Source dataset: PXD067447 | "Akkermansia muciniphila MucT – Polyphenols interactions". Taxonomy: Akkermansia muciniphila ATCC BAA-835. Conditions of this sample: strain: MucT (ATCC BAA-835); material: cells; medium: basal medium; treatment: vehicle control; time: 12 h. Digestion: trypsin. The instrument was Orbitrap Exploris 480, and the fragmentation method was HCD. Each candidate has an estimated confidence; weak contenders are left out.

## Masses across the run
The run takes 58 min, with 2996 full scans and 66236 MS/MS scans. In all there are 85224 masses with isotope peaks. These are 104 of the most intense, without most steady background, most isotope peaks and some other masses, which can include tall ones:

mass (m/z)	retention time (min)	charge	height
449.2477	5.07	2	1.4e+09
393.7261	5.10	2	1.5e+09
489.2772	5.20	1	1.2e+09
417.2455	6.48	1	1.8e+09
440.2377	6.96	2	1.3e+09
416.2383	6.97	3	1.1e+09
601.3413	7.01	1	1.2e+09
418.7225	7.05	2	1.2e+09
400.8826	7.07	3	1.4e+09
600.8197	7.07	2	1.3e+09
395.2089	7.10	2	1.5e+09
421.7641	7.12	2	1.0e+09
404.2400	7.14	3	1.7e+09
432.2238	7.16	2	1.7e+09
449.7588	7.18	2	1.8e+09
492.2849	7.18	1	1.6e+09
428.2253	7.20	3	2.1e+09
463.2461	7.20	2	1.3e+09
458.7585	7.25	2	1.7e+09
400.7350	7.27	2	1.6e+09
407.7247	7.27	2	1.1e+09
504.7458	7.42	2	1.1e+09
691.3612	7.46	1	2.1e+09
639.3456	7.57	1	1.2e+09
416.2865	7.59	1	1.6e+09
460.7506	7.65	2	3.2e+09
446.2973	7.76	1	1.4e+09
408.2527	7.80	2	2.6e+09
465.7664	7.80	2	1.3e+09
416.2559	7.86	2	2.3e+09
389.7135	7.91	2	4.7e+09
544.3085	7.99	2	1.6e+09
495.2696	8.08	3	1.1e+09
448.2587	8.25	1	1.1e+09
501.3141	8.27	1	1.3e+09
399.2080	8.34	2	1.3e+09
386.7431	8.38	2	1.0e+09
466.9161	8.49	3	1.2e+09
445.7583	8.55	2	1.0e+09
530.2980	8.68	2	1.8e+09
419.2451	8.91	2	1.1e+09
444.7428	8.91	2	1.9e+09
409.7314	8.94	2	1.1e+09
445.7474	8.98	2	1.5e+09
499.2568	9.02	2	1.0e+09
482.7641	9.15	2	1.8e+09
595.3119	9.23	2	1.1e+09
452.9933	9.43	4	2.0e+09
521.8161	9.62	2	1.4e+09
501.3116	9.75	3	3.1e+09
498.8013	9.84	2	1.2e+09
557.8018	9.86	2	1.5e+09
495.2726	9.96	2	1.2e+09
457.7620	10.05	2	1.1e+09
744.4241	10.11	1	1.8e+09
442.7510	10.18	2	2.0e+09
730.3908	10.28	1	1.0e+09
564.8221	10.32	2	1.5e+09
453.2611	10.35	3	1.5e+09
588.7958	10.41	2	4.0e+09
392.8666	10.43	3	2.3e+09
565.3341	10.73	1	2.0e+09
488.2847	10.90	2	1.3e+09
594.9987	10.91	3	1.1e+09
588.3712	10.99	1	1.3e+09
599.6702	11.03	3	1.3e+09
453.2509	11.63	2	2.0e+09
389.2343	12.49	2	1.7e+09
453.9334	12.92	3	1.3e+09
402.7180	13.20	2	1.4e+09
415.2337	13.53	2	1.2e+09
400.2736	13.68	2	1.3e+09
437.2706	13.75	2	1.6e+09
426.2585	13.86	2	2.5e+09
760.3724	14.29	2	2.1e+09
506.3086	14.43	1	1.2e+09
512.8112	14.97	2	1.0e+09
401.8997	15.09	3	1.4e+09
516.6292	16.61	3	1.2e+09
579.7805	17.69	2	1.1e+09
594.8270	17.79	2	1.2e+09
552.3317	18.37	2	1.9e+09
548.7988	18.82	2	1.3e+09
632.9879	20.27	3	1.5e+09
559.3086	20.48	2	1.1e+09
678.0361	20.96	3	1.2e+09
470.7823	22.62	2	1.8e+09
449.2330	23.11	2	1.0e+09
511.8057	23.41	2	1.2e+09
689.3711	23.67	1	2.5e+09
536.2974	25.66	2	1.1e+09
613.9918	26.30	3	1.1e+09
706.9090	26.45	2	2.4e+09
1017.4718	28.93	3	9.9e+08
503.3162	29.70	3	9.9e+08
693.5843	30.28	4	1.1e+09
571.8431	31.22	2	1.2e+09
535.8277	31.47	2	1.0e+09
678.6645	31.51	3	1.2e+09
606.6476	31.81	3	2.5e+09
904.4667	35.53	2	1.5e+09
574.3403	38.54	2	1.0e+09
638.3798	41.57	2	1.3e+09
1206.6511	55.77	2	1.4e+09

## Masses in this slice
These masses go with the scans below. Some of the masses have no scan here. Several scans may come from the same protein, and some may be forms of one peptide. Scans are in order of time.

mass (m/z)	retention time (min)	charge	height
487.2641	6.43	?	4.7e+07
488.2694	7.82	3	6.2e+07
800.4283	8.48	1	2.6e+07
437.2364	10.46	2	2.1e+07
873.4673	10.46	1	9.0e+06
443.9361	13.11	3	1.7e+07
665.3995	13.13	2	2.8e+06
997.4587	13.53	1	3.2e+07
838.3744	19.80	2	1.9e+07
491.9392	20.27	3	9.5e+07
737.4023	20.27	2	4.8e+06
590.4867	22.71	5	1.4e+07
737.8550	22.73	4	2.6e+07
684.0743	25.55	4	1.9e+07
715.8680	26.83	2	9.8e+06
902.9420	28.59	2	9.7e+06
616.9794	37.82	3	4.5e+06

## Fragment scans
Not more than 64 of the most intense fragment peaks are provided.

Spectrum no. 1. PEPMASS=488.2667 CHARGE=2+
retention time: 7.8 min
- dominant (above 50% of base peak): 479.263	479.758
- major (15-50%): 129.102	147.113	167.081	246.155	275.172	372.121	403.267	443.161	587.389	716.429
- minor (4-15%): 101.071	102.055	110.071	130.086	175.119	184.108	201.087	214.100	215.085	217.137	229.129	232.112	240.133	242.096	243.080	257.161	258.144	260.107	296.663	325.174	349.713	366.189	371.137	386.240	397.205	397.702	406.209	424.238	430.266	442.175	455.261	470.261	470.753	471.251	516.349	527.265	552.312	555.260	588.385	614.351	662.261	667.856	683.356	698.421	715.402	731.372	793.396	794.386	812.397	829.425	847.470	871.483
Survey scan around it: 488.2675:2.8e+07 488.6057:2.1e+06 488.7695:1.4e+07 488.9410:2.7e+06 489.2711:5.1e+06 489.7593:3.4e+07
Annotated peaks:
* 479.758 = prec-NH3++
* 479.263 = prec-H2O++
* 129.102 = y1-H2O+
* 716.429 = y6+
* 403.267 = y3+
* 587.389 = y5+
* 372.121 = b3-NH3+
* 147.113 = y1+
* 443.161 = b4-NH3+
* 275.172 = y2+
* 258.144 = y2-NH3+
* 442.175 = b4-H2O+
* 516.349 = y4+
* 257.161 = y2-H2O+
* 243.080 = b2-NH3+
* 102.055 = E immonium
* 683.356 = b6-H2O+
* 232.112 = a2+
* 130.086 = y1-NH3+
* 101.071 = a1+
* 555.260 = b5-H2O+
* 349.713 = y6-H2O++
* 242.096 = b2-H2O+
* 698.421 = y6-H2O+
* 406.209 = b7-H2O++
* 847.470 = y7+
* 812.397 = b7-NH3+
* 829.425 = b7+
* 260.107 = b2+
* 201.087 = internal EA
* 386.240 = y3-NH3+
* 371.137 = b3-H2O+
* 424.238 = y7++
Best hit: QMEAIKQK
Match confidence: 0.99
Alternative assignments: none found
From: Uncharacterized protein (Amuc_0574, B2UPD4)
Probable second peptide in the scan: KPASAHGVTPSPSVK [z=3] - y4+ 430.266, b5+ 455.261, y6+ 614.351, y7+ 715.402, y9+ 871.483

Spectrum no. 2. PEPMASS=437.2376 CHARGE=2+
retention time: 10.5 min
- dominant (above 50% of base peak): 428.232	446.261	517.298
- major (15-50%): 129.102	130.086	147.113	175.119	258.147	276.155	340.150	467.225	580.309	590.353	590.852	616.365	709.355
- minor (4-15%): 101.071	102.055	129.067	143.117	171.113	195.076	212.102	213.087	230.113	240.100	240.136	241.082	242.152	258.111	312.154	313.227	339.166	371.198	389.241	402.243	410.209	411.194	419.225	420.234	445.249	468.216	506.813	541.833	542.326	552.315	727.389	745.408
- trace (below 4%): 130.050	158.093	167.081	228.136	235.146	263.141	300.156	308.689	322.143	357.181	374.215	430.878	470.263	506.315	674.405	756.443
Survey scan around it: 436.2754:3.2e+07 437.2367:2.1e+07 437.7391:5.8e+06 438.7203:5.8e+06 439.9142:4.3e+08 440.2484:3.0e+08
Annotated peaks:
* 428.232 = prec-H2O++
* 517.298 = y5+
* 446.261 = y4+
* 616.365 = y6+
* 467.225 = b5-H2O+
* 147.113 = y1+
* 276.155 = y2+
* 258.147 = y2-H2O+
* 129.102 = y1-H2O+
* 340.150 = b3-NH3+
* 580.309 = b6-H2O+
* 709.355 = b7-H2O+
* 130.086 = y1-NH3+
* 241.082 = b2-NH3+
* 240.100 = b2-H2O+
* 102.055 = E immonium
* 230.113 = a2+
* 101.071 = a1+
* 745.408 = y7+
* 339.166 = b3-H2O+
* 258.111 = b2+
* 171.113 = internal VA
* 389.241 = y3+
* 143.117 = internal VA-CO
* 129.067 = internal AG
* 242.152 = internal AGI
* 308.689 = y6++
* 228.136 = internal VAG
* 357.181 = b3+
* 300.156 = internal EVA
Best hit: QEVAGIEK
Match confidence: 0.99
Alternative assignments: none found
From: Uncharacterized protein (Amuc_0574, B2UPD4)

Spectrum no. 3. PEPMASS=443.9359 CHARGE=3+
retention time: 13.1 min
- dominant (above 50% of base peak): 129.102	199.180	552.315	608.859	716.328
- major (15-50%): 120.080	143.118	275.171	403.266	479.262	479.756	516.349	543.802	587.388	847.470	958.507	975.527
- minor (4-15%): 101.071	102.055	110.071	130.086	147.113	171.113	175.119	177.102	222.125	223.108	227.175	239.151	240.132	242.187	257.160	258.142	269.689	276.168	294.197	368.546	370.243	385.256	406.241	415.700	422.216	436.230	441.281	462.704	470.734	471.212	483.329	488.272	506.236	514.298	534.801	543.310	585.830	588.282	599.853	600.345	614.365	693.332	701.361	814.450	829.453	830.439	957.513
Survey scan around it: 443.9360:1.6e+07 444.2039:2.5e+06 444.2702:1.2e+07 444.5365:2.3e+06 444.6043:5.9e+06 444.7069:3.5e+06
Against scan 1, the neutral mass is about 354.27 Da heavier. Recurring here: scan 1's y1+, y2+, y3+, y4+, y5+ and y7+. Shifted by that mass: that scan's b2+ to 614.365 (b5+ here).
Annotated peaks:
* 129.102 = y1-H2O+
* 552.315 = y9++
* 608.859 = y10++
* 199.180 = a2+
* 403.266 = y3+
* 975.527 = y8+
* 587.388 = y5+
* 847.470 = y7+
* 479.756 = y8-NH3++
* 543.802 = y9-NH3++
* 479.262 = y8-H2O++
* 516.349 = y4+
* 958.507 = y8-NH3+
* 275.171 = y2+
* 147.113 = y1+
* 257.160 = y2-H2O+
* 258.142 = y2-NH3+
* 242.187 = internal LK
* 600.345 = y10-NH3++
* 294.197 = y5++
* 370.243 = internal LKQ
* 488.272 = y8++
* 543.310 = y9-H2O++
* 406.241 = y10+++
* 227.175 = b2+
* 957.513 = y8-H2O+
* 130.086 = y1-NH3+
* 102.055 = E immonium
* 829.453 = y7-H2O+
* 483.329 = b4+
* 101.071 = Q immonium
* 814.450 = b7+
* 368.546 = y9+++
* 830.439 = y7-NH3+
* 614.365 = b5+
* 599.853 = y10-H2O++
* 385.256 = y3-H2O+
* 441.281 = internal AIKQ
Best hit: LLKQMEAIKQK
Match confidence: 0.99
Alternative assignments: none found
From: Uncharacterized protein (Amuc_0574, B2UPD4)

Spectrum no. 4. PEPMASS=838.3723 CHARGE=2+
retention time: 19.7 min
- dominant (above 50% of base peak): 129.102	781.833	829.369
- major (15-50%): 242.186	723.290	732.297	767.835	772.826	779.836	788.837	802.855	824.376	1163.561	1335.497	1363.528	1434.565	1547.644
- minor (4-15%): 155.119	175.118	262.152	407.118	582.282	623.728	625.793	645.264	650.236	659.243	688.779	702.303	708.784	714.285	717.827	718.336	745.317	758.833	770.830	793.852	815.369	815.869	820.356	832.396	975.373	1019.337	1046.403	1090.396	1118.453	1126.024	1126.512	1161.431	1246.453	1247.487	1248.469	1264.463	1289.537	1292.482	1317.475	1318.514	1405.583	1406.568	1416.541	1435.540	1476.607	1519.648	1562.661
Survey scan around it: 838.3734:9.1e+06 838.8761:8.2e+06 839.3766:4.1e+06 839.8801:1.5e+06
Annotated peaks:
* 829.369 = prec-H2O++
* 732.297 = y13++
* 723.290 = y13-H2O++
* 242.186 = a3+
* 788.837 = y14++
* 779.836 = y14-H2O++
* 1406.568 = y12+
* 175.118 = y1+
Best hit: VLGGHETVYCDSCHR
Match confidence: 0.45
Alternative assignments: none found
From: Uncharacterized protein (Amuc_0574, B2UPD4), if the peptide is right

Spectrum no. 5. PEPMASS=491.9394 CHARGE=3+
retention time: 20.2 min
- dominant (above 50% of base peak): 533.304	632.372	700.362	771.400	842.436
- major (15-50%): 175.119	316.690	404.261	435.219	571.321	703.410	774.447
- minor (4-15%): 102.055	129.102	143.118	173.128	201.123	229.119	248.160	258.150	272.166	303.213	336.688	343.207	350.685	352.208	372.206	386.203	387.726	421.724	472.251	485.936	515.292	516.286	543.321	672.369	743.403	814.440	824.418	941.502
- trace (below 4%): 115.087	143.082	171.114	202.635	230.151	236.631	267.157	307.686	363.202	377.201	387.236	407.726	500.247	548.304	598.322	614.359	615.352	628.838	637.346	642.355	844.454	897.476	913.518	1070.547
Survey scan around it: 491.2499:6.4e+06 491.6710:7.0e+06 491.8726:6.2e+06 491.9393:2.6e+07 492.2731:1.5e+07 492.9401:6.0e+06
Annotated peaks:
* 533.304 = y4+
* 842.436 = b8+
* 632.372 = y5+
* 771.400 = b7+
* 700.362 = b6+
* 404.261 = y3+
* 703.410 = y6+
* 316.690 = y5++
* 571.321 = b5+
* 774.447 = y7+
* 175.119 = y1+
* 102.055 = E immonium
* 386.203 = b7++
* 258.150 = y4-H2O++
* 352.208 = y6++
* 814.440 = a8+
* 387.726 = y7++
* 472.251 = b4+
* 350.685 = b6++
* 941.502 = b9+
* 515.292 = y4-H2O+
* 173.128 = a2+
* 143.118 = internal AV-CO
* 421.724 = b8++
* 743.403 = a7+
* 672.369 = a6+
* 201.123 = b2+
* 303.213 = y2+
* 485.936 = prec-H2O+++
* 543.321 = a5+
* 343.207 = y6-H2O++
* 229.119 = internal VE
* 637.346 = y11++
* 171.114 = internal AV
* 500.247 = internal RDVE
* 202.635 = y3++
* 267.157 = y4++
* 377.201 = b7-H2O++
* 230.151 = internal TK
* 628.838 = y11-NH3++
* 614.359 = y5-H2O+
* 115.087 = internal AA-CO
* 615.352 = y5-NH3+
* 236.631 = b4++
* 143.082 = internal AA
* 1070.547 = b10+
* 307.686 = y5-H2O++
* 387.236 = y3-NH3+
Best hit: SIRDVEAAVETKR
Match confidence: 0.99
Alternative assignments: none found
From: Uncharacterized protein (Amuc_0574, B2UPD4)

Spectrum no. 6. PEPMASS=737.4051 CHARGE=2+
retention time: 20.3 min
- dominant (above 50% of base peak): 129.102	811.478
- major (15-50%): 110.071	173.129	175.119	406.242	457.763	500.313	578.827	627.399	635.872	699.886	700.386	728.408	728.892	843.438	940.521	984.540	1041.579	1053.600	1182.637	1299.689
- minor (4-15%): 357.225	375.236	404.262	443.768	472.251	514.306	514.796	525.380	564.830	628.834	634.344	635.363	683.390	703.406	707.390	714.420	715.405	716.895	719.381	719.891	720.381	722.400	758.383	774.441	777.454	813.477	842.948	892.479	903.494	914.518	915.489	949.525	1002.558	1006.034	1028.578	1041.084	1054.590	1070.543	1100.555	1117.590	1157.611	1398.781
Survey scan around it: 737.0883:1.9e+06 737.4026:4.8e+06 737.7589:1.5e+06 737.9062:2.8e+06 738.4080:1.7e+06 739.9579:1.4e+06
The same neutral mass as scan 5, at another charge and at about the same time. Recurring here: that scan's b4+, b10+, y1+, y3+, y6+ and y7+.
Annotated peaks:
* 728.892 = prec-NH3++
* 175.119 = y1+
* 1299.689 = b12+
* 984.540 = y9-H2O+
* 173.129 = a2+
* 1117.590 = y10+
* 774.441 = y7+
* 404.262 = y3+
* 1070.543 = b10+
* 1002.558 = y9+
* 903.494 = y8+
* 472.251 = b4+
* 357.225 = b3+
* 628.834 = y11-NH3++
* 703.406 = y6+
* 1100.555 = y10-NH3+
Best hit: SIRDVEAAVETKR
Match confidence: 0.99
Alternative assignments: none found
From: Uncharacterized protein (Amuc_0574, B2UPD4)
Probable second peptide in the scan: KLALVHDHIEIEPSPIRNK [z=3] - y7+ 811.478, b8+ 914.518, y8+ 940.521, y9+ 1053.600, b12+ 1398.781

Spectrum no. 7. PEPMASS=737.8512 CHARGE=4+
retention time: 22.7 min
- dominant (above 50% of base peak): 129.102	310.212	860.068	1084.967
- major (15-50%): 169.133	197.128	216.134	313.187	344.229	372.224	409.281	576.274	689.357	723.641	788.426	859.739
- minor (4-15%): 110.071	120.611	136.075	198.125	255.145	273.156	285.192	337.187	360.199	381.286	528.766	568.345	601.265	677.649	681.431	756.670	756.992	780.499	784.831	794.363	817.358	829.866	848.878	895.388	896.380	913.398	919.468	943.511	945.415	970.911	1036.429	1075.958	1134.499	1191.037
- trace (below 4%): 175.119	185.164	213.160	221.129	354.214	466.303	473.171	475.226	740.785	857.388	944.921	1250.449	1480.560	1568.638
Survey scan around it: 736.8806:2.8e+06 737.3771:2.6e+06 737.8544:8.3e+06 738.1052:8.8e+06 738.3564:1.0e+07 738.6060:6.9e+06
Annotated peaks: no assignments
Best hit: unknown

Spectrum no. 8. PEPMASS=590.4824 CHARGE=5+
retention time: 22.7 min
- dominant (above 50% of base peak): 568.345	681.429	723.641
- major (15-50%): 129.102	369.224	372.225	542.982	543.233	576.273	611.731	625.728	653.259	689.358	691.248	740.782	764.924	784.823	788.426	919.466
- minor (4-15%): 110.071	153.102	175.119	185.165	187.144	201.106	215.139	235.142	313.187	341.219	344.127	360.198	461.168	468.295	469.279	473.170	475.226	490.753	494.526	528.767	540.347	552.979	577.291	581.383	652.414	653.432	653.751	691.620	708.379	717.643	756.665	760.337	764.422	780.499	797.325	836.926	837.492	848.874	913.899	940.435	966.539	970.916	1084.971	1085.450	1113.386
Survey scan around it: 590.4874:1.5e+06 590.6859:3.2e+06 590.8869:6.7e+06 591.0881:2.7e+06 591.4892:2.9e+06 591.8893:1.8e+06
Annotated peaks:
* 723.641 = y20+++
* 681.429 = b7+
* 568.345 = b6+
* 788.426 = y7+
* 689.358 = y6+
* 576.273 = y5+
* 919.466 = y8+
* 372.225 = b4+
* 469.279 = b5+
* 360.198 = y3+
* 110.071 = H immonium
* 756.665 = y21+++
* 187.144 = internal IT-CO
* 653.432 = a7+
* 528.767 = y9++
* 215.139 = internal IT
* 780.499 = b8+
* 175.119 = y1+
* 341.219 = b7++
* 235.142 = b5++
* 475.226 = y4+
* 540.347 = a6+
Best hit: SKGVPVIVPM(+15.99)DE(-18.01)KGHCGGCHMVITDNAR
Match confidence: 0.15
Alternative assignments: SKGVPVIVPM(+15.99)D(-18.01)EKGHCGGCHMVITDNAR, probability 0.15; SKGVPVIVPMD(-18.01)EKGH(+15.99)CGGCHMVITDNAR, probability 0.05
Same sequence; the site is what is uncertain.
From: Uncharacterized protein (Amuc_0574, B2UPD4), if the peptide is right

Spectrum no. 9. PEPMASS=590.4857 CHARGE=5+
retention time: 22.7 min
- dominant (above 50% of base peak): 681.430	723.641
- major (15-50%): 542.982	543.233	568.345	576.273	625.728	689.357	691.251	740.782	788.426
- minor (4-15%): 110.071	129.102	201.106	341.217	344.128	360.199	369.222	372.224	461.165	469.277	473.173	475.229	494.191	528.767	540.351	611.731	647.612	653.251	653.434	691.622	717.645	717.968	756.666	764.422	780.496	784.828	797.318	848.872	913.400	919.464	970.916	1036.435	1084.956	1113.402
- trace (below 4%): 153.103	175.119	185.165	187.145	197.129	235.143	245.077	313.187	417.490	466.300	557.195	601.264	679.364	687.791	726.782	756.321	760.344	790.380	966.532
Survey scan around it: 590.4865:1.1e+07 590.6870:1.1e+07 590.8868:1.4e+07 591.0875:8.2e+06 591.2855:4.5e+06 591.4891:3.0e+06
Annotated peaks: no assignments
Best hit: no peptide assigned

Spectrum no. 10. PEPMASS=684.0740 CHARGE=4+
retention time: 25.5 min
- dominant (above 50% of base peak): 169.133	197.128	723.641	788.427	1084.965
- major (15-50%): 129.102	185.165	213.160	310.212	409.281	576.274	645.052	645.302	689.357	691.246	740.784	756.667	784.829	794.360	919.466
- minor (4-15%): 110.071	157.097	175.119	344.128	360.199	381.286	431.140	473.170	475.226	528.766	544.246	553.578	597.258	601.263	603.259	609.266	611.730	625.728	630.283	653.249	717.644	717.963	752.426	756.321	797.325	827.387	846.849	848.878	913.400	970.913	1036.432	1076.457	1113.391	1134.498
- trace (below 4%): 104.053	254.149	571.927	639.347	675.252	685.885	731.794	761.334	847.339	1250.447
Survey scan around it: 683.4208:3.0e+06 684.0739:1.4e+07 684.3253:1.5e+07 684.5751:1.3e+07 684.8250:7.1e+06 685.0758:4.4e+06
Annotated peaks: no assignments
Best hit: unknown

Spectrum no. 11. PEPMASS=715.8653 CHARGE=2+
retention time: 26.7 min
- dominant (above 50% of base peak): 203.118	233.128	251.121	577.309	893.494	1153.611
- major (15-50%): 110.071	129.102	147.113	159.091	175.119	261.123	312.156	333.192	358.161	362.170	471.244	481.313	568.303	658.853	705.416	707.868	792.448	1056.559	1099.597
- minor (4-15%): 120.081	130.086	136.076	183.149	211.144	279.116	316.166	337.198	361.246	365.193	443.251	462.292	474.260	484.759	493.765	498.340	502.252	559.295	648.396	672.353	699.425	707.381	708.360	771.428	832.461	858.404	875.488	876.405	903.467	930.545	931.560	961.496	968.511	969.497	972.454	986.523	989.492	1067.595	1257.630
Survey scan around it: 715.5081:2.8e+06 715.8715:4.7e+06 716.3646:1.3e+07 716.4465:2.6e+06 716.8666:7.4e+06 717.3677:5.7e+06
Annotated peaks:
* 175.119 = y1+
Best hit: DAQRELEETLAR
Match confidence: 0.60
Alternative assignments: none found
From: Uncharacterized protein (Amuc_0574, B2UPD4), if the peptide is right

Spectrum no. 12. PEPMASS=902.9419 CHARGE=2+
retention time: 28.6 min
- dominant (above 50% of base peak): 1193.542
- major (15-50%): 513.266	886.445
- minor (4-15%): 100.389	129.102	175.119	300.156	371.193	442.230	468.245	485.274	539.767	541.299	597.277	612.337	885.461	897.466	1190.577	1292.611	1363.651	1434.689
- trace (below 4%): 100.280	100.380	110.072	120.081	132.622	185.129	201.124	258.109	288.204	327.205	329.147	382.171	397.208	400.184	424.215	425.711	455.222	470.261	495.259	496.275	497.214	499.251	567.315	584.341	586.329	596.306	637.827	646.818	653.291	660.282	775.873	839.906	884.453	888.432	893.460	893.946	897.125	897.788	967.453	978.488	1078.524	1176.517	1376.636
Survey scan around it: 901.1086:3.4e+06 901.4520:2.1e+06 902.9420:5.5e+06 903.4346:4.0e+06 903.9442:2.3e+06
Annotated peaks:
* 1193.542 = y10+
* 513.266 = b6+
* 442.230 = b5+
* 1292.611 = y11+
* 1363.651 = y12+
* 371.193 = b4+
* 300.156 = b3+
* 175.119 = y1+
* 612.337 = b7+
* 597.277 = y10++
* 485.274 = a6+
* 1434.689 = y13+
* 327.205 = internal LAAA
* 1176.517 = y10-NH3+
* 397.208 = internal AVPE
* 967.453 = y8+
* 201.124 = internal SL
* 495.259 = b6-H2O+
* 646.818 = y11++
* 584.341 = a7+
* 653.291 = y5+
* 424.215 = b5-H2O+
* 185.129 = internal LA
Best hit: ADLAAAVPENSLGEYER
Match confidence: 0.99
Alternative assignments: none found
From: Uncharacterized protein (Amuc_0574, B2UPD4)

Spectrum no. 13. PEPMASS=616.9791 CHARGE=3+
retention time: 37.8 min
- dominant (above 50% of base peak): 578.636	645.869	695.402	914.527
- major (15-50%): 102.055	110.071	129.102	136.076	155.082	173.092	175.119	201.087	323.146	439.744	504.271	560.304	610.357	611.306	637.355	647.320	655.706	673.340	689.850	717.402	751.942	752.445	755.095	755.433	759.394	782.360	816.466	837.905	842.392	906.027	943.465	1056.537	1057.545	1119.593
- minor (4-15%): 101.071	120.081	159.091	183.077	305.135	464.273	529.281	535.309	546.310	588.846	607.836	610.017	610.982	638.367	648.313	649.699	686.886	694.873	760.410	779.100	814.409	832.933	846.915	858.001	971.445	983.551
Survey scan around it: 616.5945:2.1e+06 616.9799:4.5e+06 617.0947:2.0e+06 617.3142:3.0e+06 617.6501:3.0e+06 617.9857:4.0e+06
Annotated peaks:
* 578.636 = y14+++
* 837.905 = b14++
* 175.119 = y1+
* 759.394 = y12-NH3++
* 439.744 = y7++
* 102.055 = E immonium
* 611.306 = prec-NH3+++
* 842.392 = b7+
* 647.320 = y5-NH3+
* 504.271 = y8++
* 689.850 = y11++
* 814.409 = a7+
* 971.445 = b8+
* 101.071 = Q immonium
* 120.081 = F immonium
* 760.410 = y6-NH3+
Best hit: DAQRELEETLARFDR
Match confidence: 0.90
Alternative assignments: none found
From: Uncharacterized protein (Amuc_0574, B2UPD4)

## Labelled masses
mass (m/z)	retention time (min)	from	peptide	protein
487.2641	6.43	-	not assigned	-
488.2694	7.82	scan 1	QMEAIKQK	Uncharacterized protein (B2UPD4)
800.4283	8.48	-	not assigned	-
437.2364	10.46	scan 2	QEVAGIEK	Uncharacterized protein (B2UPD4)
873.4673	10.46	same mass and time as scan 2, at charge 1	QEVAGIEK	Uncharacterized protein (B2UPD4)
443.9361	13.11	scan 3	LLKQMEAIKQK	Uncharacterized protein (B2UPD4)
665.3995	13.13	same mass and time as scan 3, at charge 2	LLKQMEAIKQK	Uncharacterized protein (B2UPD4)
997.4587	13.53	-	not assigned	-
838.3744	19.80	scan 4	VLGGHETVYCDSCHR (only a guess)	Uncharacterized protein (B2UPD4), if the peptide is right
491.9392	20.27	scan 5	SIRDVEAAVETKR	Uncharacterized protein (B2UPD4)
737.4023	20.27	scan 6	SIRDVEAAVETKR	Uncharacterized protein (B2UPD4)
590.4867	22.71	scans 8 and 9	SKGVPVIVPM(+15.99)DE(-18.01)KGHCGGCHMVITDNAR (only a guess)	Uncharacterized protein (B2UPD4), if the peptide is right
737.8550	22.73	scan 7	not assigned	-
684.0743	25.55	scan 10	not assigned	-
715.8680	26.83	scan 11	DAQRELEETLAR (uncertain)	Uncharacterized protein (B2UPD4), if the peptide is right
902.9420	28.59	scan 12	ADLAAAVPENSLGEYER	Uncharacterized protein (B2UPD4)
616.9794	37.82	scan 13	DAQRELEETLARFDR	Uncharacterized protein (B2UPD4)

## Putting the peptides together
- Scans 1, 2, 3, 5, 6, 12 and 13: 6 peptides of Uncharacterized protein (Amuc_0574, B2UPD4). These scans cover residues 42-52, 58-78, 141-155 and 172-188 of its 239 residues. Scans 4, 8 and 11 may belong here too.